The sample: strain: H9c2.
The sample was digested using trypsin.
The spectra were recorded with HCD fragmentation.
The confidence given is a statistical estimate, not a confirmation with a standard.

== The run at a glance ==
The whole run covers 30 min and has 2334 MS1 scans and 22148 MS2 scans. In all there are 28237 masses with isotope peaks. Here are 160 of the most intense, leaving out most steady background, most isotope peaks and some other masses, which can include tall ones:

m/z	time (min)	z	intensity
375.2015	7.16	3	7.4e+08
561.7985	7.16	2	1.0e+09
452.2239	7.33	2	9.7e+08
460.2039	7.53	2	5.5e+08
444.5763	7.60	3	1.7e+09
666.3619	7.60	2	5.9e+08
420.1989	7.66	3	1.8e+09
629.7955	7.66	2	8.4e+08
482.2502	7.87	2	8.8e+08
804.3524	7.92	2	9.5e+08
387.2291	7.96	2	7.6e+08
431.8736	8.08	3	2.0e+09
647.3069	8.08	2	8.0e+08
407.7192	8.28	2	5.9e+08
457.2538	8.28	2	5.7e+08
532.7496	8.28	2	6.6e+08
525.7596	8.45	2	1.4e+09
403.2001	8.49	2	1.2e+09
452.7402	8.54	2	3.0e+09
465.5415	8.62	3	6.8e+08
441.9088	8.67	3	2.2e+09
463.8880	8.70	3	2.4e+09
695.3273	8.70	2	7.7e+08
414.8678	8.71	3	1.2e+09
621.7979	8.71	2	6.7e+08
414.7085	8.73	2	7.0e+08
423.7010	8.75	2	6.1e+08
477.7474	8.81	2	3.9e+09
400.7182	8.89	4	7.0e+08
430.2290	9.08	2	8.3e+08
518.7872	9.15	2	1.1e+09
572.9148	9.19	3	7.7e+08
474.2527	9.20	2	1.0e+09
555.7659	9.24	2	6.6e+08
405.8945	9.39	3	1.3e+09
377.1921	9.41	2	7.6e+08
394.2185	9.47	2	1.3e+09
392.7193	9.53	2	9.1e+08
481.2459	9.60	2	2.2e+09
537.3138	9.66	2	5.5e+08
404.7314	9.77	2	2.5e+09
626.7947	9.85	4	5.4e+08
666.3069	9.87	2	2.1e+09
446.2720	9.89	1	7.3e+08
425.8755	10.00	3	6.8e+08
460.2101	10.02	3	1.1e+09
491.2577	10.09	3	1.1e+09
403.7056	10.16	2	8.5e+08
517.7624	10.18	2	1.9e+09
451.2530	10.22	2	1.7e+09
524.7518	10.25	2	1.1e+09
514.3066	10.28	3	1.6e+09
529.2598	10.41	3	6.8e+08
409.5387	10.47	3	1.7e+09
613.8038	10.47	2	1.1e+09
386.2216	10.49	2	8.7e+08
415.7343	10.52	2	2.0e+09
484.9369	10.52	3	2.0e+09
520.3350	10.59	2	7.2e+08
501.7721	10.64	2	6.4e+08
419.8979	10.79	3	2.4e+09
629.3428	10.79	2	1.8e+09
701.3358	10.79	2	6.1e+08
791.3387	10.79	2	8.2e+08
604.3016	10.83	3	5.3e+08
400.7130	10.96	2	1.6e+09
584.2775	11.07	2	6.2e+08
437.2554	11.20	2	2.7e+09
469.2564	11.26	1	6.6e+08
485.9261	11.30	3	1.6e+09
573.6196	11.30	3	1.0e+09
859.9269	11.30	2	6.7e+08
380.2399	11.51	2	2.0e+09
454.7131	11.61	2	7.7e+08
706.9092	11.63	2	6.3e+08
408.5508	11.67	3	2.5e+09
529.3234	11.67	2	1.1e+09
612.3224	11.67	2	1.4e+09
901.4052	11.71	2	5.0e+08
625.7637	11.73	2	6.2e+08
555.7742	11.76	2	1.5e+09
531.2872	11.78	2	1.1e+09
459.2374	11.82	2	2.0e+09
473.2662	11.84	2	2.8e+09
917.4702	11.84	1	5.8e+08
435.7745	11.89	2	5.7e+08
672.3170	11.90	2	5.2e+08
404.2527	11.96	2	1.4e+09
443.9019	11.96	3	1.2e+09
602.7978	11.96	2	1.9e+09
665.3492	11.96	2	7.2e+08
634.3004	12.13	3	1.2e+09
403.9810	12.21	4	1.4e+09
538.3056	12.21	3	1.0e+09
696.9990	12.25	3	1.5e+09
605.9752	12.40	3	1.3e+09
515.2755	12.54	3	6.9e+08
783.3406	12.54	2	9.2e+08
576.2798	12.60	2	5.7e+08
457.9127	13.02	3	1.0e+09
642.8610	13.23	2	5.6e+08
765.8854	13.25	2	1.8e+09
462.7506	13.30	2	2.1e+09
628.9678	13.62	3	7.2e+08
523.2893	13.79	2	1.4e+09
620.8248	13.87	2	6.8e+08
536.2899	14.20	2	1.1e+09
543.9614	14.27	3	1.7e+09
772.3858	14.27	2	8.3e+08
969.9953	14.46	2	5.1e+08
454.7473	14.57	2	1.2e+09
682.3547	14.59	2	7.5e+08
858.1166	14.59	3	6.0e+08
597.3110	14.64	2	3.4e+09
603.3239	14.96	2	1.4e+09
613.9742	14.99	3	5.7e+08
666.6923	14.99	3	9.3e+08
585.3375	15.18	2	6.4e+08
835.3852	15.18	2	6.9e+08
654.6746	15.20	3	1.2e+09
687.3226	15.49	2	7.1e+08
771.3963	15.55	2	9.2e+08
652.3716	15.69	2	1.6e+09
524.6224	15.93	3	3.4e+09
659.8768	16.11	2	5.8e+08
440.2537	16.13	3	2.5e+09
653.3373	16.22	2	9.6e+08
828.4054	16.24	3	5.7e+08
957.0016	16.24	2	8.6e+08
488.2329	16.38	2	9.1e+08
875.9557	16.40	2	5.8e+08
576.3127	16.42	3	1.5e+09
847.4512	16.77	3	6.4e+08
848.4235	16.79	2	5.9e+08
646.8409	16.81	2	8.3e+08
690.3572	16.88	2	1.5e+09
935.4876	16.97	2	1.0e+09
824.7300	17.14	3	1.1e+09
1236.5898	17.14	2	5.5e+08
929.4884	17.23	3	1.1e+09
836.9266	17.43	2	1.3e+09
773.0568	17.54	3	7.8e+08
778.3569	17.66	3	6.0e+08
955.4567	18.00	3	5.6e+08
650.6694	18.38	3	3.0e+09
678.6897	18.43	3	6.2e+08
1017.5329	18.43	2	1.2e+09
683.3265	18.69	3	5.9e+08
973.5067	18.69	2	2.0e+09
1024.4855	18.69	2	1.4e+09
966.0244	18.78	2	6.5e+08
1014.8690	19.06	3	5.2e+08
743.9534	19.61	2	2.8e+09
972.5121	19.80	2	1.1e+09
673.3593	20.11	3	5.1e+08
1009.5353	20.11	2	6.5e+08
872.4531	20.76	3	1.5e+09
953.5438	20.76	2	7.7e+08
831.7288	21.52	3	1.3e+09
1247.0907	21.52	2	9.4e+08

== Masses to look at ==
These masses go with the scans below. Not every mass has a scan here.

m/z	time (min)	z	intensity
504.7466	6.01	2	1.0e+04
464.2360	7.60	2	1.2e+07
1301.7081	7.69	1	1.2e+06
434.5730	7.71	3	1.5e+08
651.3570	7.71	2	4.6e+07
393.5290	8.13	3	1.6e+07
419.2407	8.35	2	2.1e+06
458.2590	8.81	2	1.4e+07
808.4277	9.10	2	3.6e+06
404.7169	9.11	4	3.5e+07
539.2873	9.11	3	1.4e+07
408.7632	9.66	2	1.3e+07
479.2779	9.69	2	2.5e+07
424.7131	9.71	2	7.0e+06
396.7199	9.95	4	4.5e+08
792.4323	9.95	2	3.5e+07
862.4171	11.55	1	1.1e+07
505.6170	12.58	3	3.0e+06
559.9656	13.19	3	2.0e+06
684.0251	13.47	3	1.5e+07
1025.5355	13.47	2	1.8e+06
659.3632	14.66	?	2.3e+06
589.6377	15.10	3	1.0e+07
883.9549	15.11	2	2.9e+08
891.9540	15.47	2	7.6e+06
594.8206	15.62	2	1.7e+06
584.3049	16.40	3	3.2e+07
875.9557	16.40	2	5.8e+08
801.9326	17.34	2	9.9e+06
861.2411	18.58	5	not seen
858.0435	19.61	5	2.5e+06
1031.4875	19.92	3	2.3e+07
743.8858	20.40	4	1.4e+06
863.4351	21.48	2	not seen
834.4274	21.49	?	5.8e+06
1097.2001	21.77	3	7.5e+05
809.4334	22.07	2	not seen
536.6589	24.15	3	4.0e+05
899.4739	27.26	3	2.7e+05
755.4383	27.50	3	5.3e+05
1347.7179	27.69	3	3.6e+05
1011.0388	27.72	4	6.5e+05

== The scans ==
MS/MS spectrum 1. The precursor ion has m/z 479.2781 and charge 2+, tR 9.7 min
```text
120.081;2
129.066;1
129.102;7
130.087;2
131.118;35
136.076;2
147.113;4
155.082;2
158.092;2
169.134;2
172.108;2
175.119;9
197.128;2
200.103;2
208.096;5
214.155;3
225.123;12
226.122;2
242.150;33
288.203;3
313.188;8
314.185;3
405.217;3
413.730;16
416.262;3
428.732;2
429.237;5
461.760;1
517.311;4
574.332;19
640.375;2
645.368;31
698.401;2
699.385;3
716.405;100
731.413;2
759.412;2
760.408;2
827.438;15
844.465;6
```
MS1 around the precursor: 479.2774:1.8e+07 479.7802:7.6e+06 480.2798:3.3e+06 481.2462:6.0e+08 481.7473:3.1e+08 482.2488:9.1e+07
Peptide candidates:
* LQAAGTQLR - confident, 99%
Peak labels: 175.119 y1 | 288.203 y2 | 416.262 y3 | 517.311 y4 | 574.332 y5 | 645.368 y6 | 716.405 y7 | 844.465 y8 | 242.150 b2 | 313.188 b3 | 158.092 y1-NH3 | 314.185 y6-H2O^2 | 698.401 y7-H2O | 699.385 y7-NH3 | 827.438 y8-NH3 | 413.730 y8-H2O^2 | 225.123 b2-NH3 | 214.155 a2 | 129.066 AG internal | 172.108 QA-CO internal | 200.103 QA internal

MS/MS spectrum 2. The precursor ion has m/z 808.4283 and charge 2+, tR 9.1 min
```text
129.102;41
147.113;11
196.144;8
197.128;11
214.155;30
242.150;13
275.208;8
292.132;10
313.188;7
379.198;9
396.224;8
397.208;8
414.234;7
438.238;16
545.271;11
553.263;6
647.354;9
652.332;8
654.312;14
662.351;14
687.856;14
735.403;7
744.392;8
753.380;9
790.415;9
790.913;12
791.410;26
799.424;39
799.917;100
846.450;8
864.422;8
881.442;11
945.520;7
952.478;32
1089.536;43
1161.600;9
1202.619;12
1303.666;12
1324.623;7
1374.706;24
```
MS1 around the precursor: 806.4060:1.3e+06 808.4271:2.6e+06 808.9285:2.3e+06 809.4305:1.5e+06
Peptide candidates:
* QIATLHAQVTDM(+31.99)KK - fairly confident, 90%
Peak labels: 147.113 y1 | 275.208 y2 | 438.238 y3 | 553.263 y4 | 654.312 y5 | 753.380 y6 | 881.442 y7 | 952.478 y8 | 1089.536 y9 | 545.271 y9^2 | 1202.619 y10 | 1303.666 y11 | 652.332 y11^2 | 1374.706 y12 | 687.856 y12^2 | 744.392 y13^2 | 242.150 b2 | 313.188 b3 | 414.234 b4 | 129.102 y1-H2O | 396.224 b4-H2O | 397.208 b4-NH3 | 647.354 b6-NH3 | 846.450 b8-NH3 | 945.520 b9-NH3 | 1161.600 b11-NH3 | 1324.623 b12-NH3 | 214.155 a2 | 799.424 precursor-H2O^2 | 799.917 precursor-NH3^2 | 292.132 M(+31.99)K internal

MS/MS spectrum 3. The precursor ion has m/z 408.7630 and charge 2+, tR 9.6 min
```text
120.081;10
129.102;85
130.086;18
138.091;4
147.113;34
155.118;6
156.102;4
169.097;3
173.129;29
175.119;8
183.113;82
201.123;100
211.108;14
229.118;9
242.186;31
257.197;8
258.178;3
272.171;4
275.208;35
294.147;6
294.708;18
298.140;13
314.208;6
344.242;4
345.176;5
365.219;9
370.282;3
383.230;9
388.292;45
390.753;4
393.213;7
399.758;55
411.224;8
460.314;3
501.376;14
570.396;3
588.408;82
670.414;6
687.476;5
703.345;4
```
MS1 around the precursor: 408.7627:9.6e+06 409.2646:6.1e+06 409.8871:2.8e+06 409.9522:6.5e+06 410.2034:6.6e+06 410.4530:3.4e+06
Peptide candidates:
* EVSILKK - confident, 99%
Peak labels: 147.113 y1 | 275.208 y2 | 388.292 y3 | 501.376 y4 | 588.408 y5 | 294.708 y5^2 | 687.476 y6 | 344.242 y6^2 | 229.118 b2 | 670.414 b6 | 129.102 y1-H2O | 130.086 y1-NH3 | 257.197 y2-H2O | 258.178 y2-NH3 | 370.282 y3-H2O | 570.396 y5-H2O | 211.108 b2-H2O | 298.140 b3-H2O | 411.224 b4-H2O | 201.123 a2 | 399.758 precursor-H2O^2 | 242.186 LK internal | 314.208 SIL internal

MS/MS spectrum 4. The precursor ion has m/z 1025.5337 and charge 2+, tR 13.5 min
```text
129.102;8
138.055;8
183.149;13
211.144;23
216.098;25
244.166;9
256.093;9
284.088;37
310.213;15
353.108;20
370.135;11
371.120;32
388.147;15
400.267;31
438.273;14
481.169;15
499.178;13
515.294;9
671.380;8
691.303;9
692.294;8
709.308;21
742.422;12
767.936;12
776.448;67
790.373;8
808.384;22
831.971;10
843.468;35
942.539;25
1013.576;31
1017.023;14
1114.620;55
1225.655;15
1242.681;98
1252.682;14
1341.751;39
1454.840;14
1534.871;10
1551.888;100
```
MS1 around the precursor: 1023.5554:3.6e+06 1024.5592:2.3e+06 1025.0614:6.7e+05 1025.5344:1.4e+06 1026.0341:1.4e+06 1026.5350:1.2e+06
Peptide candidates:
* N(-17.03)GESQPLVQTAVTNIDRPK - tentative, 40%
* NGESQ(-17.03)PLVQTAVTNIDRPK - doubtful, 30%
Same sequence; the site is what is uncertain.
Peak labels (top candidate): 244.166 y2 | 400.267 y3 | 515.294 y4 | 742.422 y6 | 843.468 y7 | 942.539 y8 | 1013.576 y9 | 1114.620 y10 | 1242.681 y11 | 1341.751 y12 | 671.380 y12^2 | 1454.840 y13 | 1551.888 y14 | 776.448 y14^2 | 284.088 b3 | 371.120 b4 | 499.178 b5 | 808.384 b8 | 129.102 y1-H2O | 1225.655 y11-NH3 | 1534.871 y14-NH3 | 767.936 y14-NH3^2 | 831.971 y15-NH3^2 | 353.108 b4-H2O | 481.169 b5-H2O | 691.303 b7-H2O | 692.294 b7-NH3 | 790.373 b8-H2O | 256.093 a3 | 1017.023 precursor-NH3^2 | 183.149 PL-CO internal | 211.144 PL internal | 216.098 SQ internal | 310.213 PLV internal | 438.273 QPLV internal

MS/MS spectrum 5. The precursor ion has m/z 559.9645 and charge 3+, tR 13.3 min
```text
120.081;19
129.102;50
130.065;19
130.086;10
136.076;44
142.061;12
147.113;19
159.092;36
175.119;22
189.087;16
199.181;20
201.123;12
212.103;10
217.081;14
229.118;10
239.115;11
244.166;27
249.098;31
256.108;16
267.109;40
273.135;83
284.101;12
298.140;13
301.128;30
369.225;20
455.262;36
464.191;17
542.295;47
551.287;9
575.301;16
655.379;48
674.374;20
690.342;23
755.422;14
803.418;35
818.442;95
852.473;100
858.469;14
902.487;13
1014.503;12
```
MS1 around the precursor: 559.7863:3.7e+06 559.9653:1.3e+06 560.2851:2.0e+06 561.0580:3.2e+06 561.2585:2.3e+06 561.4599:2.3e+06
Peptide candidates:
* ILAGDKNYITGDELR - tentative, 60%
Peak labels: 175.119 y1 | 690.342 y6 | 803.418 y7 | 199.181 a2 | 136.076 imm. Y

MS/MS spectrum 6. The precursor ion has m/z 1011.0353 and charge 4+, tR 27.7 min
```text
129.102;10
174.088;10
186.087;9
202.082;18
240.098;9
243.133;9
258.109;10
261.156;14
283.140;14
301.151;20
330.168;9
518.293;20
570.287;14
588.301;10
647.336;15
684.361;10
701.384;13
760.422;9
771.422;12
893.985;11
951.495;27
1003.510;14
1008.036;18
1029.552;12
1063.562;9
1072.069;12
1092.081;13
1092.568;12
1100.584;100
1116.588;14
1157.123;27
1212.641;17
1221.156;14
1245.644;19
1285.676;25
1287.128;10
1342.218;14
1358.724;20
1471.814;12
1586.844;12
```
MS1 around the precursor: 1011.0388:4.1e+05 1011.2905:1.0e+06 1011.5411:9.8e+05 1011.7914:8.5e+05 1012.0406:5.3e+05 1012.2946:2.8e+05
Peptide candidates:
* NSVSSLLSQLTDLLEQLGQLDTVDLNKLNEIEGSLNK - confident, 99%
Peak labels: 261.156 y2 | 518.293 y5 | 647.336 y6 | 760.422 y7 | 1003.510 y9 | 1116.588 y10 | 1586.844 y14 | 893.985 y16^2 | 951.495 y17^2 | 1008.036 y18^2 | 1072.069 y19^2 | 1100.584 y20^2 | 1157.123 y21^2 | 1221.156 y22^2 | 1285.676 y23^2 | 1342.218 y24^2 | 202.082 b2 | 301.151 b3 | 588.301 b6 | 701.384 b7 | 1029.552 b10 | 1245.644 b12 | 1358.724 b13 | 1471.814 b14 | 129.102 y1-H2O | 1063.562 y19-NH3^2 | 1092.081 y20-NH3^2 | 1212.641 y22-NH3^2 | 283.140 b3-H2O | 570.287 b6-H2O | 684.361 b7-NH3 | 174.088 a2 | 186.087 GQ internal | 240.098 EQ-H2O internal | 243.133 LE internal | 258.109 EQ internal | 330.168 LTD internal

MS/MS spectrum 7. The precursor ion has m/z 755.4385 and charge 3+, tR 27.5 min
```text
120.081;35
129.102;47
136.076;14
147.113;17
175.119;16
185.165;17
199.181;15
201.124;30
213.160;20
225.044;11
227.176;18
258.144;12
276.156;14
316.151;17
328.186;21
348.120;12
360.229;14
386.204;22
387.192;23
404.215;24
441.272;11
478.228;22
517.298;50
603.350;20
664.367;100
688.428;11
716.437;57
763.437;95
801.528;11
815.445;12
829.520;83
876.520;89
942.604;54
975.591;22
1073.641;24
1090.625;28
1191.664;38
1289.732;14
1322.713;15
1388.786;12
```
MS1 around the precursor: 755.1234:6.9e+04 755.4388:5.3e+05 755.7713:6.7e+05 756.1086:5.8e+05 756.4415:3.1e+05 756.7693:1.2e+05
Peptide candidates:
* FKDVLLLLMTDVLVFLQEK - confident, 99%
Peak labels: 147.113 y1 | 276.156 y2 | 404.215 y3 | 517.298 y4 | 664.367 y5 | 763.437 y6 | 876.520 y7 | 975.591 y8 | 1090.625 y9 | 1191.664 y10 | 1322.713 y11 | 603.350 b5 | 716.437 b6 | 829.520 b7 | 942.604 b8 | 1073.641 b9 | 1289.732 b11 | 1388.786 b12 | 129.102 y1-H2O | 258.144 y2-H2O | 386.204 y3-H2O | 387.192 y3-NH3 | 801.528 a7 | 185.165 VL-CO internal | 199.181 LL-CO internal | 213.160 VL internal | 227.176 LL internal | 316.151 TDV internal | 328.186 DVL internal | 348.120 MTD internal | 360.229 LVF internal | 441.272 DVLL internal | 120.081 imm. F

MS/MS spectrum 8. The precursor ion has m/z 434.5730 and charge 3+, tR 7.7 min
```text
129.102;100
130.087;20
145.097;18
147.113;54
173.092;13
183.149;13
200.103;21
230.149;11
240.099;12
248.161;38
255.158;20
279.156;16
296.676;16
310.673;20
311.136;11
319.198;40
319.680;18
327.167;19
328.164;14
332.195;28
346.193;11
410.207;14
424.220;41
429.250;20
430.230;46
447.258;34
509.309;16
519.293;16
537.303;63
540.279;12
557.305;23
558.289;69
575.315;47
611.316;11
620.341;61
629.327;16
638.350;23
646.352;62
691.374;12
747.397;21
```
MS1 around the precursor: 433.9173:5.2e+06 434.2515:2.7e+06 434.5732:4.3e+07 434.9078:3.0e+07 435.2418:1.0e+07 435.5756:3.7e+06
Peptide candidates:
* ESKPLTAQQATK - confident, 99%
Peak labels: 147.113 y1 | 248.161 y2 | 319.198 y3 | 447.258 y4 | 575.315 y5 | 646.352 y6 | 747.397 y7 | 173.092 b3^2 | 129.102 y1-H2O | 130.087 y1-NH3 | 230.149 y2-H2O | 429.250 y4-H2O | 430.230 y4-NH3 | 557.305 y5-H2O | 558.289 y5-NH3 | 279.156 y5-H2O^2 | 629.327 y6-NH3 | 327.167 b3-H2O | 424.220 b4-H2O | 537.303 b5-H2O | 638.350 b6-H2O | 319.680 b6-H2O^2 | 200.103 AQ internal | 328.164 AQQ internal

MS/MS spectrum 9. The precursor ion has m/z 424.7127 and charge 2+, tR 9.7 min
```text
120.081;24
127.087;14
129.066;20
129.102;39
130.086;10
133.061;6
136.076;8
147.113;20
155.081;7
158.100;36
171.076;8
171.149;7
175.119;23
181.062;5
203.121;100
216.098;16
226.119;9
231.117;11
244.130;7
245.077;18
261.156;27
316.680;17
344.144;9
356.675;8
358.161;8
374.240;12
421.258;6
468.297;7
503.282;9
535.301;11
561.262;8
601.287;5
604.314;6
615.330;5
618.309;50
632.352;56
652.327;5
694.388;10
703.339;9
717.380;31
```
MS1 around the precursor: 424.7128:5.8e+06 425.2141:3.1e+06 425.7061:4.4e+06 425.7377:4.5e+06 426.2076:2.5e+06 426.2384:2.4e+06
Peptide candidates:
* MVDELNK - confident, 99%
Peak labels: 147.113 y1 | 261.156 y2 | 374.240 y3 | 503.282 y4 | 618.309 y5 | 717.380 y6 | 231.117 b2 | 129.102 y1-H2O | 130.086 y1-NH3 | 244.130 y2-NH3 | 601.287 y5-NH3 | 203.121 a2 | 245.077 DE internal | 344.144 VDE internal | 358.161 DEL internal

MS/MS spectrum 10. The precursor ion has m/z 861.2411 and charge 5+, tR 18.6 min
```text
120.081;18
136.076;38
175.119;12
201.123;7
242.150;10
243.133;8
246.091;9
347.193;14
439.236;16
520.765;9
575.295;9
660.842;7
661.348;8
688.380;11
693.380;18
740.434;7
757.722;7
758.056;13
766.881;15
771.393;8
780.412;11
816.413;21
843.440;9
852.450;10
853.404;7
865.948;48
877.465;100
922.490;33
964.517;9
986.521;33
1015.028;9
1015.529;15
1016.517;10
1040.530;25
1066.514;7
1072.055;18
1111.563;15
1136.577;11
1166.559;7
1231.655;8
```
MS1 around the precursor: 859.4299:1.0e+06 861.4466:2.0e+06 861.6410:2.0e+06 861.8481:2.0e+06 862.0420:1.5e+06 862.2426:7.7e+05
Peptide candidates:
* RGDVFIPYESRPDVVLQGNQM(+15.99)SIAFLELAYPSPGQVHR - fairly confident, 90%
Peak labels: 175.119 y1 | 693.380 y6 | 347.193 y6^2 | 780.412 y7 | 877.465 y8 | 439.236 y8^2 | 1040.530 y9 | 520.765 y9^2 | 1111.563 y10 | 1016.517 y18^2 | 575.295 b5 | 688.380 b6 | 660.842 b11^2 | 766.881 b13^2 | 816.413 b14^2 | 865.948 b15^2 | 922.490 b16^2 | 986.521 b17^2 | 1015.028 b18^2 | 1072.055 b19^2 | 757.722 b20^3 | 201.123 SI internal | 242.150 LQ internal | 243.133 LE internal | 120.081 imm. F | 136.076 imm. Y | 661.348 b11^2 isotope | 758.056 b20^3 isotope | 1015.529 b18^2 isotope

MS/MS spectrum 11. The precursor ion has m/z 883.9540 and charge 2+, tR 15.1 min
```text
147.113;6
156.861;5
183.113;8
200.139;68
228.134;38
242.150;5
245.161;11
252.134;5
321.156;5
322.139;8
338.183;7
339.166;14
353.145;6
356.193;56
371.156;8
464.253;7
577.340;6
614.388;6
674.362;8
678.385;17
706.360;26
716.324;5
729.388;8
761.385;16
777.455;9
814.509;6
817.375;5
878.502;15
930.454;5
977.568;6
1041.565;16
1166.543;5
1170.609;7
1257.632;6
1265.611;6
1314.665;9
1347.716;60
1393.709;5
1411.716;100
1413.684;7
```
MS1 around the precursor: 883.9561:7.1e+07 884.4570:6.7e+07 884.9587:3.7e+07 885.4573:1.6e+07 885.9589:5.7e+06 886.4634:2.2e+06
Peptide candidates:
* NLQPGSEYTVTLM(+15.99)AVK - confident, 99%
Peak labels: 147.113 y1 | 464.253 y4 | 577.340 y5 | 678.385 y6 | 777.455 y7 | 878.502 y8 | 1041.565 y9 | 1170.609 y10 | 1257.632 y11 | 1314.665 y12 | 1411.716 y13 | 706.360 y13^2 | 228.134 b2 | 356.193 b3 | 614.388 y6-CH4SO | 814.509 y8-CH4SO | 977.568 y9-CH4SO | 1347.716 y13-CH4SO | 1393.709 y13-H2O | 674.362 y13-CH4SO^2 | 761.385 y14-H2O^2 | 338.183 b3-H2O | 339.166 b3-NH3 | 200.139 a2 | 242.150 LQ internal | 371.156 PGSE internal

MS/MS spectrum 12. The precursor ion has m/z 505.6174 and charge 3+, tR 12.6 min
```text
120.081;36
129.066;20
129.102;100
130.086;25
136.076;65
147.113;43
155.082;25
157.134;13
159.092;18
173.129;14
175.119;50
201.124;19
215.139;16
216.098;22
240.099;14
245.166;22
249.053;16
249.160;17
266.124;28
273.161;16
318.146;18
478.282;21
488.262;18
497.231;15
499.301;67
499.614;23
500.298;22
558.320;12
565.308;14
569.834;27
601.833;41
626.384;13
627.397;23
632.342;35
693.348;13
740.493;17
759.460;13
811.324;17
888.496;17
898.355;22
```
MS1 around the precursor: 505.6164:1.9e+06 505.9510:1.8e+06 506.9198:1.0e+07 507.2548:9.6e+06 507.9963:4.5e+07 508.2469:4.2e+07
Peptide candidates:
* QALSDLM(+15.99)IKPVQR - fairly confident, 90%
Peak labels: 175.119 y1 | 499.301 y4 | 627.397 y5 | 558.320 y9^2 | 601.833 y10^2 | 569.834 y10-CH4SO^2 | 497.231 b5-H2O | 499.614 precursor-H2O^3

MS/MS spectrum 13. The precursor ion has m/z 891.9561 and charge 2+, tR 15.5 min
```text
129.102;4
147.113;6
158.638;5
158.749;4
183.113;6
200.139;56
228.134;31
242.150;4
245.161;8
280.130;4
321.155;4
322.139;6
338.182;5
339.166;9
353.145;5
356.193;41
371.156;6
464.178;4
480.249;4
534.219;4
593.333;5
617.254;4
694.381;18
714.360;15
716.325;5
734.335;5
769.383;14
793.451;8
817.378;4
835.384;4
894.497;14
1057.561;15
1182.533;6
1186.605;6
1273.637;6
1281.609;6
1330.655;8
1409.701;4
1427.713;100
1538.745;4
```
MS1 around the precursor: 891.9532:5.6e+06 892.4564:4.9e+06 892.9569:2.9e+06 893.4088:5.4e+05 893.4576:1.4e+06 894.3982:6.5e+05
Relative to scan 11, this peptide measures about 16.00 Da heavier. Shared peaks include scan 11's b2, b3 and y1. Moved by the same mass: scan 11's y4 to 480.249, y5 to 593.333, y6 to 694.381, y7 to 793.451, y8 to 894.497.
Peptide candidates:
* NLQPGSEYTVTLM(+31.99)AVK - fairly confident, 90%
Peak labels: 147.113 y1 | 480.249 y4 | 593.333 y5 | 694.381 y6 | 793.451 y7 | 894.497 y8 | 1057.561 y9 | 1186.605 y10 | 1273.637 y11 | 1330.655 y12 | 1427.713 y13 | 714.360 y13^2 | 228.134 b2 | 356.193 b3 | 129.102 y1-H2O | 1409.701 y13-H2O | 1538.745 y14-NH3 | 769.383 y14-H2O^2 | 338.182 b3-H2O | 339.166 b3-NH3 | 200.139 a2 | 242.150 LQ internal | 371.156 PGSE internal | 534.219 PGSEY internal

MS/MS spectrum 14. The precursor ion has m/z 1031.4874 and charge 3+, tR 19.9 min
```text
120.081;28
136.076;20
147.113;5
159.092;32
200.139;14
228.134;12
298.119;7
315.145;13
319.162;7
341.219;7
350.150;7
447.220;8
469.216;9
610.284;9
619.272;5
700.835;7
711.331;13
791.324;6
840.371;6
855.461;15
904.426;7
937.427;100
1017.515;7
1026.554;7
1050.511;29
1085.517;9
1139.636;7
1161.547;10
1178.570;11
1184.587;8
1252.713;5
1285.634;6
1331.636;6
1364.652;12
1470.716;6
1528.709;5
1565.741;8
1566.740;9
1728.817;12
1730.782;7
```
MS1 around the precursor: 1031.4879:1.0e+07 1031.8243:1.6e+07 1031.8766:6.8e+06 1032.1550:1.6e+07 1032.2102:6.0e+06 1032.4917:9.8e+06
Peptide candidates:
* LSFSNFAHLGQESFYWQLPETYQGDK - confident, 99%
Peak labels: 147.113 y1 | 319.162 y3 | 447.220 y4 | 610.284 y5 | 711.331 y6 | 840.371 y7 | 937.427 y8 | 469.216 y8^2 | 1050.511 y9 | 1178.570 y10 | 1364.652 y11 | 904.426 b8 | 1017.515 b9 | 1331.636 b12 | 1565.741 b14 | 1728.817 b15 | 1161.547 y10-NH3 | 1184.587 b11-H2O | 700.835 b13-H2O^2 | 315.145 WQ internal | 350.150 YW internal | 619.272 PETYQ internal | 120.081 imm. F | 136.076 imm. Y | 159.092 imm. W | 1566.740 b14 isotope
Looks chimeric with: NIILEEGKEILVGDVGQTVDDPYTTFVK, 3+, precursor 1031.54. Ions: 228.134 b2 | 341.219 b3 | 855.461 y7 | 1026.554 b9 | 1085.517 y9 | 1139.636 b10 | 1252.713 b11 | 1285.634 y11 | 1470.716 y13

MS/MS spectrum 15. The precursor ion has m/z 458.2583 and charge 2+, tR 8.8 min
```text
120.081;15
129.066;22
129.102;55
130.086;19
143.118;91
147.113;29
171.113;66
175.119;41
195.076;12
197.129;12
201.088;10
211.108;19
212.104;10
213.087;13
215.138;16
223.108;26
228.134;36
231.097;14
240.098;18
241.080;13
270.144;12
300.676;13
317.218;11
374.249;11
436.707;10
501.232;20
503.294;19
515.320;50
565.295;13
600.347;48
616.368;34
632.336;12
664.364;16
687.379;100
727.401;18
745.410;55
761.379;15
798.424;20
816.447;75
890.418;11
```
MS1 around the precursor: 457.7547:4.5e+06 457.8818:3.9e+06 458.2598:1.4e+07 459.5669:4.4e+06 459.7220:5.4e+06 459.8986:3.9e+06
Peptide candidates:
* VAETPTAVK - fairly confident, 90%
Peak labels: 147.113 y1 | 317.218 y3 | 515.320 y5 | 616.368 y6 | 745.410 y7 | 816.447 y8 | 171.113 b2 | 129.102 y1-H2O | 130.086 y1-NH3 | 727.401 y7-H2O | 143.118 a2 | 201.088 AE internal | 213.087 ET-H2O internal | 231.097 ET internal | 270.144 PTA internal

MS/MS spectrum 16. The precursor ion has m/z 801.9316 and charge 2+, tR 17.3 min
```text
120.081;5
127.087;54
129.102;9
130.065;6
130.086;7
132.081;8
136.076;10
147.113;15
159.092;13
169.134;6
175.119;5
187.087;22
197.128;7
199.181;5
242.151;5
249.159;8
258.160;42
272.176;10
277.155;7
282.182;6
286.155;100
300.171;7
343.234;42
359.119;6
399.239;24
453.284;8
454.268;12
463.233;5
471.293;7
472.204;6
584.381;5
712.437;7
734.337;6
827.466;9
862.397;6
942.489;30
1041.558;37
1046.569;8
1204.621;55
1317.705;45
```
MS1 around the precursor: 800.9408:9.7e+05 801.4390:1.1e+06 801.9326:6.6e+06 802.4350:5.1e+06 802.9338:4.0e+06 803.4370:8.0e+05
Peptide candidates:
* VWLYVDDQLQPVK - confident, 99%
Peak labels: 147.113 y1 | 343.234 y3 | 471.293 y4 | 584.381 y5 | 712.437 y6 | 827.466 y7 | 942.489 y8 | 1041.558 y9 | 1204.621 y10 | 1317.705 y11 | 286.155 b2 | 399.239 b3 | 129.102 y1-H2O | 130.086 y1-NH3 | 453.284 y4-H2O | 454.268 y4-NH3 | 463.233 y8-NH3^2 | 258.160 a2 | 169.134 PV-CO internal | 197.128 PV internal | 242.151 QL internal | 249.159 LY-CO internal | 272.176 WL-CO internal | 277.155 LY internal | 300.171 WL internal | 359.119 DDQ internal | 472.204 DDQL internal | 136.076 imm. Y | 159.092 imm. W

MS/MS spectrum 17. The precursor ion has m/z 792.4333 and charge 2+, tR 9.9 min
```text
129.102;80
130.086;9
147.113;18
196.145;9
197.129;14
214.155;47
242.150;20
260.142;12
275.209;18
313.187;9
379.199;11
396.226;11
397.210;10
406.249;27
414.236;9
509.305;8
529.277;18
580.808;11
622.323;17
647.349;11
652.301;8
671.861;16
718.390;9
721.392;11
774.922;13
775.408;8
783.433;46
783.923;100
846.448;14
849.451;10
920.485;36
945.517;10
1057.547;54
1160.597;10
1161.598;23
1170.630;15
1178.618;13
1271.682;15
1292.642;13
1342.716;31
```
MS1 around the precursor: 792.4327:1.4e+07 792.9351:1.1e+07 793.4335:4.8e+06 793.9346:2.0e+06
Against scan 2, this peptide measures about 31.99 Da lighter. Shared peaks include scan 2's b2, b3, b4, y1 and y2. Shifted by that mass: scan 2's y3 to 406.249, y5 to 622.323, y6 to 721.392, y7 to 849.451, y8 to 920.485.
Peptide candidates:
* QIATLHAQVTDMKK - confident, 99%
Peak labels: 147.113 y1 | 275.209 y2 | 406.249 y3 | 622.323 y5 | 721.392 y6 | 849.451 y7 | 920.485 y8 | 1057.547 y9 | 529.277 y9^2 | 1170.630 y10 | 1271.682 y11 | 1342.716 y12 | 671.861 y12^2 | 242.150 b2 | 313.187 b3 | 414.236 b4 | 1178.618 b11 | 129.102 y1-H2O | 130.086 y1-NH3 | 396.226 b4-H2O | 397.210 b4-NH3 | 509.305 b5-H2O | 647.349 b6-NH3 | 718.390 b7-NH3 | 846.448 b8-NH3 | 945.517 b9-NH3 | 1160.597 b11-H2O | 1161.598 b11-NH3 | 580.808 b11-H2O^2 | 1292.642 b12-NH3 | 214.155 a2 | 783.433 precursor-H2O^2 | 783.923 precursor-NH3^2 | 260.142 MK internal

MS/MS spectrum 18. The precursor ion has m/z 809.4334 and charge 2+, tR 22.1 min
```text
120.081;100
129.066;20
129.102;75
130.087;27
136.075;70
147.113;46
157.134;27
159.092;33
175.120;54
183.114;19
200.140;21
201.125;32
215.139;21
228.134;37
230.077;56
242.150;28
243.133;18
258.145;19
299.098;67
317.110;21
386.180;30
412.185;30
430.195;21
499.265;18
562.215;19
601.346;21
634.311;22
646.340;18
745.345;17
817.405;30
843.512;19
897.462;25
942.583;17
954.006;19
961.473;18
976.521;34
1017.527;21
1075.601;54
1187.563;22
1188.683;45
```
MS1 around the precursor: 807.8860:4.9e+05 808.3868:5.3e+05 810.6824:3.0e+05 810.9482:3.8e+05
Peptide candidates:
* NDSIIVDIFHGLFK - confident, 99%
Peak labels: 147.113 y1 | 601.346 y5 | 976.521 y8 | 1075.601 y9 | 1188.683 y10 | 230.077 b2 | 317.110 b3 | 430.195 b4 | 1017.527 b9 | 129.102 y1-H2O | 130.087 y1-NH3 | 299.098 b3-H2O | 412.185 b4-H2O | 183.114 SI-H2O internal | 201.125 SI internal | 120.081 imm. F

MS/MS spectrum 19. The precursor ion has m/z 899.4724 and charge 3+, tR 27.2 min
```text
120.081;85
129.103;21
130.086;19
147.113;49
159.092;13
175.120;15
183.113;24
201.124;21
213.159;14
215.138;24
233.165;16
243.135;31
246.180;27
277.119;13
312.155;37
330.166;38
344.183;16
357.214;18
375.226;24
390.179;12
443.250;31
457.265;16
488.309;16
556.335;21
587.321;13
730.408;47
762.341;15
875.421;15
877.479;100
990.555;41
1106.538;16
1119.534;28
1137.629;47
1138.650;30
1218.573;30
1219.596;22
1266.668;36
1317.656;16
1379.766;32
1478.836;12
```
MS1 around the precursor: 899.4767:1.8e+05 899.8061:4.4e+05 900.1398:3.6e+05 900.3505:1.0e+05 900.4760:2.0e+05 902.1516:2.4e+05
Peptide candidates:
* VTEILGFEDDVVIEFIFNQLEVK - confident, 99%
Peak labels: 147.113 y1 | 246.180 y2 | 375.226 y3 | 488.309 y4 | 730.408 y6 | 877.479 y7 | 990.555 y8 | 1137.629 y9 | 1266.668 y10 | 1379.766 y11 | 1478.836 y12 | 201.124 b2 | 330.166 b3 | 443.250 b4 | 556.335 b5 | 1119.534 b10 | 1218.573 b11 | 1317.656 b12 | 129.103 y1-H2O | 130.086 y1-NH3 | 357.214 y3-H2O | 183.113 b2-H2O | 312.155 b3-H2O | 213.159 VI internal | 215.138 EI-CO internal | 243.135 EI internal | 277.119 FE internal | 344.183 TEI internal | 390.179 FNQ internal | 457.265 TEIL internal | 120.081 imm. F

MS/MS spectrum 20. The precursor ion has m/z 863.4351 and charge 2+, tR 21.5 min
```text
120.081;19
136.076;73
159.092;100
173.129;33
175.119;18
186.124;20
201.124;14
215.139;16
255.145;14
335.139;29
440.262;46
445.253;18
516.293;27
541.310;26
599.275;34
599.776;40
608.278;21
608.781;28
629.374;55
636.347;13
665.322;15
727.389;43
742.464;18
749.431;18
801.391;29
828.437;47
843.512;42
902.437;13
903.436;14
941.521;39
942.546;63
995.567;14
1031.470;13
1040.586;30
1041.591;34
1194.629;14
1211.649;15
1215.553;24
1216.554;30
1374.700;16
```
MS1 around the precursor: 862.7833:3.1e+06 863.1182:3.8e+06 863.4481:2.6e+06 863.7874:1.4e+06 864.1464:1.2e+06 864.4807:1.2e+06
Peptide candidates:
* NVVSVHIFVSEYWF - fairly confident, 90%
Peak labels: 636.347 b6 | 749.431 b7 | 995.567 b9 | 1211.649 b11 | 1374.700 b12 | 1194.629 b11-NH3 | 186.124 a2 | 120.081 imm. F | 136.076 imm. Y | 159.092 imm. W
Looks chimeric with: SIPPYNTEVTETTIVITWTPAPR, 3+, precursor 862.79. Ions: 175.119 y1 | 201.124 b2 | 440.262 y4 | 541.310 y5 | 727.389 y6 | 828.437 y7 | 941.521 y8 | 1040.586 y9

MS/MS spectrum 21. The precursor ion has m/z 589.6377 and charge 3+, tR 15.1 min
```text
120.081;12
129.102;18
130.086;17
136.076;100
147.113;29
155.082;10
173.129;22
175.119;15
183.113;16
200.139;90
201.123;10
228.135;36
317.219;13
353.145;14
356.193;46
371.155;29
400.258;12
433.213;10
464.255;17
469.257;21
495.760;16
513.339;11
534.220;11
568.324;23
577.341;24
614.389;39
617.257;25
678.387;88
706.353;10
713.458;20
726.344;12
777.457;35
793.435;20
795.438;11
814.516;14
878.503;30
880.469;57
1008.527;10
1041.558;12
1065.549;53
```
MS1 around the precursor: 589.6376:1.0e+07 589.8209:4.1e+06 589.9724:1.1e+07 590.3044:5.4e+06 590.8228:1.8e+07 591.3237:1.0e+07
Same neutral mass as scan 11, at another charge and at about the same time. Recurring here: that scan's b3, y1, y4, y5, y6, y7, y8 and y9.
Peptide candidates:
* NLQPGSEYTVTLM(+15.99)AVK - confident, 99%
Peak labels: 147.113 y1 | 317.219 y3 | 464.255 y4 | 577.341 y5 | 678.387 y6 | 777.457 y7 | 878.503 y8 | 1041.558 y9 | 228.135 b2 | 356.193 b3 | 726.344 b7 | 129.102 y1-H2O | 130.086 y1-NH3 | 400.258 y4-CH4SO | 513.339 y5-CH4SO | 614.389 y6-CH4SO | 713.458 y7-CH4SO | 200.139 a2 | 155.082 PG internal | 173.129 TV-CO internal | 183.113 TV-H2O internal | 201.123 TV internal | 371.155 PGSE internal | 433.213 TLM(+15.99)A internal | 534.220 PGSEY internal | 136.076 imm. Y

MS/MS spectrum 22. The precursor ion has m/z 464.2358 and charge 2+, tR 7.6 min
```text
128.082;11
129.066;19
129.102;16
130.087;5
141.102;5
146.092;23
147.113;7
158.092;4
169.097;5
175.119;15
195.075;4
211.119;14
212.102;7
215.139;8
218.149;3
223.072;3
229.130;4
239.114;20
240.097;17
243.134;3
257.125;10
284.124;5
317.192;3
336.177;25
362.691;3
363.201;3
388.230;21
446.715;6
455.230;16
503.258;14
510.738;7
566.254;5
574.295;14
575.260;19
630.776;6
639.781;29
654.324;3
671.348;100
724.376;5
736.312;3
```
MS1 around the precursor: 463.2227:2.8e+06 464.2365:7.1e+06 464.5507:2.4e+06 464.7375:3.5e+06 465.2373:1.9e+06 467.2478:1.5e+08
Peptide candidates:
* QQPADAAAR - confident, 99%
Peak labels: 175.119 y1 | 317.192 y3 | 388.230 y4 | 503.258 y5 | 574.295 y6 | 671.348 y7 | 336.177 y7^2 | 257.125 b2 | 158.092 y1-NH3 | 654.324 y7-NH3 | 239.114 b2-H2O | 240.097 b2-NH3 | 229.130 a2 | 455.230 precursor-H2O^2 | 141.102 PA-CO internal | 169.097 PA internal | 284.124 PAD internal

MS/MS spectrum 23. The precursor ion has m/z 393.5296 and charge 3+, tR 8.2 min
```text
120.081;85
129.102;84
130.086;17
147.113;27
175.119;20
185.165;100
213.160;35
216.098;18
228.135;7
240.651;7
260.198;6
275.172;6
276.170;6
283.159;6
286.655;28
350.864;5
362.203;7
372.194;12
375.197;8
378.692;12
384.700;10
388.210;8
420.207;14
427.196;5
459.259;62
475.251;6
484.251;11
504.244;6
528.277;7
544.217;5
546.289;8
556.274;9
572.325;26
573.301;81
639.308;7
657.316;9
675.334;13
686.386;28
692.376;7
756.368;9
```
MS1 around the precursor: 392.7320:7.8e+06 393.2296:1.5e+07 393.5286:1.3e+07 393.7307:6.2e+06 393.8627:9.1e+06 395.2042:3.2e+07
Peptide candidates:
* FKM(+15.99)PDM(+15.99)HIK - confident, 99%
Peak labels: 147.113 y1 | 260.198 y2 | 756.368 y6 | 378.692 y6^2 | 276.170 b2 | 129.102 y1-H2O | 130.086 y1-NH3 | 692.376 y6-CH4SO | 372.194 precursor-CH4SO^3 | 120.081 imm. F

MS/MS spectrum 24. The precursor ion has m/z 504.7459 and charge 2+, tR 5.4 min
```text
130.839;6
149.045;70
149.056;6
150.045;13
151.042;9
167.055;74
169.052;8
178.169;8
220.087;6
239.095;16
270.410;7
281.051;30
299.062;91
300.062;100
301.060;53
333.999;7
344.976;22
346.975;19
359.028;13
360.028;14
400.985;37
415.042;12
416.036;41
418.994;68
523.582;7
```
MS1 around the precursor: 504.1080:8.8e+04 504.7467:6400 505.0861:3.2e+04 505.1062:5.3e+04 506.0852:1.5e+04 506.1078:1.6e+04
Peptide candidates: unknown

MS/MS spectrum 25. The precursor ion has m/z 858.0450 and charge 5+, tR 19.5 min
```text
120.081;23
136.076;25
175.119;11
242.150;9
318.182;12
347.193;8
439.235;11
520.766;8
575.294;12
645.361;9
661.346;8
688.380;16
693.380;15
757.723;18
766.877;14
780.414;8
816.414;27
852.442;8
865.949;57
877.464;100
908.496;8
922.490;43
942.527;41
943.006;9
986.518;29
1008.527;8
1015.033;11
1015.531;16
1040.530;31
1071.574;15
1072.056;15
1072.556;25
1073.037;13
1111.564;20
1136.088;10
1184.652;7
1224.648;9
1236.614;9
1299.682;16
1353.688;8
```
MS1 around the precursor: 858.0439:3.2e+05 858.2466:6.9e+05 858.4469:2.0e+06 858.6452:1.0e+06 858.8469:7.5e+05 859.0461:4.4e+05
Compared with scan 10, the neutral mass is about 15.98 Da lighter. Shared peaks include that scan's y6, y6^2, y7, y8, y8^2, y9, y9^2 and y10. Moved by the same mass, divided by the ion's charge: scan 10's y18^2 to 1008.527.
Peptide candidates:
* RGDVFIPYESRPDVVLQGNQMSIAFLELAYPSPGQVHR - confident, 99%
Peak labels: 175.119 y1 | 693.380 y6 | 347.193 y6^2 | 780.414 y7 | 877.464 y8 | 439.235 y8^2 | 1040.530 y9 | 520.766 y9^2 | 1111.564 y10 | 1224.648 y11 | 1353.688 y12 | 943.006 y17^2 | 1008.527 y18^2 | 1072.556 y19^2 | 575.294 b5 | 688.380 b6 | 766.877 b13^2 | 816.414 b14^2 | 865.949 b15^2 | 922.490 b16^2 | 986.518 b17^2 | 1015.033 b18^2 | 1072.056 b19^2 | 1136.088 b20^2 | 757.723 b20^3 | 1236.614 b22-NH3^2 | 242.150 LQ internal | 120.081 imm. F | 136.076 imm. Y | 1015.531 b18^2 isotope

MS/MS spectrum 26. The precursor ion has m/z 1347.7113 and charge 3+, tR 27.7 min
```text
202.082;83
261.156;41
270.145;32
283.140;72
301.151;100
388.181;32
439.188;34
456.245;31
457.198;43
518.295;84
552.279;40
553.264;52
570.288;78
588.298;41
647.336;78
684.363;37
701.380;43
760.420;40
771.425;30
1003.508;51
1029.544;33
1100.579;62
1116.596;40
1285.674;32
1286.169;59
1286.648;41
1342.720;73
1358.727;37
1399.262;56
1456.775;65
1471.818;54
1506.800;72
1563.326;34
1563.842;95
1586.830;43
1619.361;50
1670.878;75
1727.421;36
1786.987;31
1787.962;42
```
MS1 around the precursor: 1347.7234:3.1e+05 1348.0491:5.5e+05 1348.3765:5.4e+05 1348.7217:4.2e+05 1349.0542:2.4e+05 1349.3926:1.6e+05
The same neutral mass as scan 6, in a different charge state and at about the same time. Shared peaks include that scan's y5, y6, y7, y9, y10, y14, y20^2 and y23^2.
Peptide candidates:
* NSVSSLLSQLTDLLEQLGQLDTVDLNKLNEIEGSLNK - confident, 99%
Peak labels: 261.156 y2 | 518.295 y5 | 647.336 y6 | 760.420 y7 | 1003.508 y9 | 1116.596 y10 | 1586.830 y14 | 1100.579 y20^2 | 1285.674 y23^2 | 1506.800 y27^2 | 1563.326 y28^2 | 1670.878 y30^2 | 1727.421 y31^2 | 202.082 b2 | 301.151 b3 | 388.181 b4 | 588.298 b6 | 701.380 b7 | 1029.544 b10 | 1358.727 b13 | 1471.818 b14 | 283.140 b3-H2O | 457.198 b5-H2O | 570.288 b6-H2O | 684.363 b7-NH3 | 1286.169 y23^2 isotope

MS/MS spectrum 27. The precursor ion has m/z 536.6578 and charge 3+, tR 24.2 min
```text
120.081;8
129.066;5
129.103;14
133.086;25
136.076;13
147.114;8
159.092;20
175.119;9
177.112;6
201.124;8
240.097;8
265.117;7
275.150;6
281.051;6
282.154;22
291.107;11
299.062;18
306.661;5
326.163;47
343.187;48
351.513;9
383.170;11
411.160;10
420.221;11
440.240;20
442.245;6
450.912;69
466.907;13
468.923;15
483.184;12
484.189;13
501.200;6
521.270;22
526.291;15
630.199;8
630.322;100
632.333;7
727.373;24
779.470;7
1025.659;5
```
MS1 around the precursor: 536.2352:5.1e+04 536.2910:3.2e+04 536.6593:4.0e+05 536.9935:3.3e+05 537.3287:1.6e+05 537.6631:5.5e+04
Peptide candidates: unassigned

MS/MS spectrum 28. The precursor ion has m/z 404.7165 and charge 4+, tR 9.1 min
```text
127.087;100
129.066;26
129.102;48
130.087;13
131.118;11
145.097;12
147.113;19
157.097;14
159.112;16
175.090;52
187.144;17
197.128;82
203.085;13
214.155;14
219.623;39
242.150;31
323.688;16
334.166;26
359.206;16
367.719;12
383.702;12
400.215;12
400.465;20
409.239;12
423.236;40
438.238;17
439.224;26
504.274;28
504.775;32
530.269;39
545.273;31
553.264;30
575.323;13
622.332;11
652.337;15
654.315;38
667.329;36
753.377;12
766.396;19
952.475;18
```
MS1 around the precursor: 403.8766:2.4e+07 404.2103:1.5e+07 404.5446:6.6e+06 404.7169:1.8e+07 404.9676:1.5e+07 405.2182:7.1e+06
The same neutral mass as scan 2, at another charge and at about the same time. The peaks in common include scan 2's y1, y3, y4, y5, y6, y8, y9^2 and y11^2.
Peptide candidates:
* QIATLHAQVTDM(+31.99)KK - fairly confident, 90%
Peak labels: 147.113 y1 | 438.238 y3 | 219.623 y3^2 | 553.264 y4 | 654.315 y5 | 753.377 y6 | 952.475 y8 | 545.273 y9^2 | 652.337 y11^2 | 242.150 b2 | 129.102 y1-H2O | 130.087 y1-NH3 | 323.688 b6-H2O^2 | 359.206 b7-H2O^2 | 423.236 b8-H2O^2 | 214.155 a2 | 400.215 precursor-H2O^4 | 400.465 precursor-NH3^4

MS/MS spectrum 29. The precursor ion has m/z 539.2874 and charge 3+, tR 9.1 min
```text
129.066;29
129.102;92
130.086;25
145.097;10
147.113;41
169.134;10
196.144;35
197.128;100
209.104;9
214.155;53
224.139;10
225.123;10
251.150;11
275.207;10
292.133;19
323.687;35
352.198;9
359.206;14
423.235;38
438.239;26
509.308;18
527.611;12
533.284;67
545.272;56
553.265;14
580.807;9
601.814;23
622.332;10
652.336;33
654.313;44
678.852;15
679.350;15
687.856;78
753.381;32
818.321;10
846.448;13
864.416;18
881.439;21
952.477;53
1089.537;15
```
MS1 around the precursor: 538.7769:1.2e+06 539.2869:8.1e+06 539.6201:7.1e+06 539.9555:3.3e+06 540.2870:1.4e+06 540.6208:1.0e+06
Same neutral mass as scan 2, in a different charge state and at about the same time. Shared peaks include that scan's y5, y6, y7, y8, y9, y9^2, y11^2 and y12^2.
Peptide candidates:
* QIATLHAQVTDM(+31.99)KK - fairly confident, 90%
Peak labels: 147.113 y1 | 275.207 y2 | 438.239 y3 | 553.265 y4 | 654.313 y5 | 753.381 y6 | 881.439 y7 | 952.477 y8 | 1089.537 y9 | 545.272 y9^2 | 601.814 y10^2 | 652.336 y11^2 | 687.856 y12^2 | 129.102 y1-H2O | 130.086 y1-NH3 | 864.416 y7-NH3 | 678.852 y12-H2O^2 | 224.139 b2-H2O | 225.123 b2-NH3 | 509.308 b5-H2O | 323.687 b6-H2O^2 | 359.206 b7-H2O^2 | 846.448 b8-NH3 | 423.235 b8-H2O^2 | 580.807 b11-H2O^2 | 214.155 a2 | 533.284 precursor-H2O^3 | 209.104 HA internal | 251.150 LH internal | 292.133 M(+31.99)K internal | 352.198 TLH internal | 679.350 y12-H2O^2 isotope

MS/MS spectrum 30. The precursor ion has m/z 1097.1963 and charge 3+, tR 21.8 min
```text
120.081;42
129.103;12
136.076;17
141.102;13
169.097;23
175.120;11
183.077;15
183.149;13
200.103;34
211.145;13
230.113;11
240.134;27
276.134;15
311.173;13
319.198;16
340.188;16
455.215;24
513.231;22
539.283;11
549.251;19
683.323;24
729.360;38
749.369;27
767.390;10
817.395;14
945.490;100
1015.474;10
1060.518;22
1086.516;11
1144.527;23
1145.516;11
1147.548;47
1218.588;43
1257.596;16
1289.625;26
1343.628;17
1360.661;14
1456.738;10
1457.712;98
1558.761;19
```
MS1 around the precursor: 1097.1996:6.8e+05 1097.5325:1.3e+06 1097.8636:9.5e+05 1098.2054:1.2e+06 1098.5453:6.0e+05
Peptide candidates:
* AQPLEDLDGFQELFQTPAAASDPVTVDESAK - confident, 99%
Peak labels: 549.251 y5 | 749.369 y7 | 945.490 y9 | 1060.518 y10 | 1147.548 y11 | 1218.588 y12 | 1289.625 y13 | 1360.661 y14 | 1457.712 y15 | 729.360 y15^2 | 1558.761 y16 | 200.103 b2 | 539.283 b5 | 767.390 b7 | 1086.516 b10 | 129.103 y1-H2O | 183.077 b2-NH3 | 141.102 PA-CO internal | 169.097 PA internal | 183.149 PL-CO internal | 211.145 PL internal | 230.113 QT internal | 240.134 PAA internal | 276.134 FQ internal | 311.173 PAAA internal | 340.188 PLE internal | 455.215 PLED internal | 513.231 PAAASD internal | 683.323 PLEDLD internal | 120.081 imm. F

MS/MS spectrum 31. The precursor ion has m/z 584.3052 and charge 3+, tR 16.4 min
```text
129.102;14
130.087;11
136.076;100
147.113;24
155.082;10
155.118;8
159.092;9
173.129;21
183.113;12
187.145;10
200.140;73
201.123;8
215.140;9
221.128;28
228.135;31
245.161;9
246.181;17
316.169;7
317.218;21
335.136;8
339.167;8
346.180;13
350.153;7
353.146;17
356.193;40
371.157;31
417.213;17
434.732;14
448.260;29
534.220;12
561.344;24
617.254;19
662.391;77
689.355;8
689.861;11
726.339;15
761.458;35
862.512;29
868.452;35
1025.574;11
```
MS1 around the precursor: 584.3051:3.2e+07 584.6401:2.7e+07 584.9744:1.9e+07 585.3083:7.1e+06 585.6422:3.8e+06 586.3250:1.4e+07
Compared with scan 21, this peptide measures about 16.00 Da lighter. Recurring here: that scan's b2, b3, b7, y1 and y3. Shifted by that mass: that scan's y4 to 448.260, y5 to 561.344, y6 to 662.391, y7 to 761.458, y8 to 862.512.
Peptide candidates:
* NLQPGSEYTVTLMAVK - confident, 99%
Peak labels: 147.113 y1 | 246.181 y2 | 317.218 y3 | 448.260 y4 | 561.344 y5 | 662.391 y6 | 761.458 y7 | 862.512 y8 | 1025.574 y9 | 228.135 b2 | 356.193 b3 | 726.339 b7 | 129.102 y1-H2O | 130.087 y1-NH3 | 689.355 y13-H2O^2 | 339.167 b3-NH3 | 200.140 a2 | 155.082 PG internal | 173.129 TV-CO internal | 183.113 TV-H2O internal | 187.145 TL-CO internal | 201.123 TV internal | 215.140 TL internal | 316.169 LMA internal | 346.180 TLM internal | 371.157 PGSE internal | 534.220 PGSEY internal | 136.076 imm. Y | 689.861 y13-H2O^2 isotope

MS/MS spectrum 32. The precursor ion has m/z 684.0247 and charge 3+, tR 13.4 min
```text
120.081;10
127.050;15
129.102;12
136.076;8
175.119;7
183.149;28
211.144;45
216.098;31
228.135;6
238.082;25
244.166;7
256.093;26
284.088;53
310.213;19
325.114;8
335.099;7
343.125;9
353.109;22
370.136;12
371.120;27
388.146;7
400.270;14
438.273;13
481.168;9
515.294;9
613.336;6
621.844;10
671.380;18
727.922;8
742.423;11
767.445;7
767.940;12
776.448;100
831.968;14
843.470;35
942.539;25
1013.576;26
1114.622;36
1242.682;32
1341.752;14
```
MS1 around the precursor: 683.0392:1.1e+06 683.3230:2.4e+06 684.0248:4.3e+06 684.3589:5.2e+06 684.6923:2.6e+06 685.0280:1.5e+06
Peptide candidates:
* N(-17.03)GESQPLVQTAVTNIDRPK - tentative, 40%
* NGESQ(-17.03)PLVQTAVTNIDRPK - doubtful, 35%
Same sequence; the site is what is uncertain.
Peak labels (top candidate): 244.166 y2 | 400.270 y3 | 515.294 y4 | 742.423 y6 | 843.470 y7 | 942.539 y8 | 1013.576 y9 | 1114.622 y10 | 1242.682 y11 | 621.844 y11^2 | 1341.752 y12 | 671.380 y12^2 | 727.922 y13^2 | 776.448 y14^2 | 284.088 b3 | 371.120 b4 | 129.102 y1-H2O | 613.336 y11-NH3^2 | 767.445 y14-H2O^2 | 767.940 y14-NH3^2 | 831.968 y15-NH3^2 | 353.109 b4-H2O | 481.168 b5-H2O | 127.050 a2 | 256.093 a3 | 343.125 a4 | 183.149 PL-CO internal | 211.144 PL internal | 216.098 SQ internal | 228.135 VQ internal | 310.213 PLV internal | 438.273 QPLV internal

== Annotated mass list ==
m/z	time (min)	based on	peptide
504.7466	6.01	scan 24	unlabelled
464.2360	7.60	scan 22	QQPADAAAR
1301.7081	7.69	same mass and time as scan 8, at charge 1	ESKPLTAQQATK
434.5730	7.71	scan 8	ESKPLTAQQATK
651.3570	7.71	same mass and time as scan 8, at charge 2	ESKPLTAQQATK
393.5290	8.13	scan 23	FKM(+15.99)PDM(+15.99)HIK
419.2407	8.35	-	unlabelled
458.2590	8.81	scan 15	VAETPTAVK
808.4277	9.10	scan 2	QIATLHAQVTDM(+31.99)KK
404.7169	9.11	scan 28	QIATLHAQVTDM(+31.99)KK
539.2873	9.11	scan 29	QIATLHAQVTDM(+31.99)KK
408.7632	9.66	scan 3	EVSILKK
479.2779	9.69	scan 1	LQAAGTQLR
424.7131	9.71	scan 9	MVDELNK
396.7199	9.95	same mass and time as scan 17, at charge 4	QIATLHAQVTDMKK
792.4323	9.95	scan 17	QIATLHAQVTDMKK
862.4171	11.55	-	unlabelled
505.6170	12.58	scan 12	QALSDLM(+15.99)IKPVQR
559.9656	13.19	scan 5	ILAGDKNYITGDELR (uncertain)
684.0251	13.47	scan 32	N(-17.03)GESQPLVQTAVTNIDRPK (only a guess)
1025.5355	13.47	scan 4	N(-17.03)GESQPLVQTAVTNIDRPK (only a guess)
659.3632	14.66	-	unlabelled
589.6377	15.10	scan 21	NLQPGSEYTVTLM(+15.99)AVK
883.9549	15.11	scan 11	NLQPGSEYTVTLM(+15.99)AVK
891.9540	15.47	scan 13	NLQPGSEYTVTLM(+31.99)AVK
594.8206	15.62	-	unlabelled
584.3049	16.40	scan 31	NLQPGSEYTVTLMAVK
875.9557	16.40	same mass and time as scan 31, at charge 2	NLQPGSEYTVTLMAVK
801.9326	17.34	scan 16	VWLYVDDQLQPVK
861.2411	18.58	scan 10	RGDVFIPYESRPDVVLQGNQM(+15.99)SIAFLELAYPSPGQVHR
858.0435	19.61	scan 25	RGDVFIPYESRPDVVLQGNQMSIAFLELAYPSPGQVHR
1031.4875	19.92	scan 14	LSFSNFAHLGQESFYWQLPETYQGDK
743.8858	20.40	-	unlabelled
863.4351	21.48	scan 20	NVVSVHIFVSEYWF
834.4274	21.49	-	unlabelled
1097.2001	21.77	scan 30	AQPLEDLDGFQELFQTPAAASDPVTVDESAK
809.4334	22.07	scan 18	NDSIIVDIFHGLFK
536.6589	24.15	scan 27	unlabelled
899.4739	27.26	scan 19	VTEILGFEDDVVIEFIFNQLEVK
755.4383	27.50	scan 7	FKDVLLLLMTDVLVFLQEK
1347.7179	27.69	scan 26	NSVSSLLSQLTDLLEQLGQLDTVDLNKLNEIEGSLNK
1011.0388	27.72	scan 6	NSVSSLLSQLTDLLEQLGQLDTVDLNKLNEIEGSLNK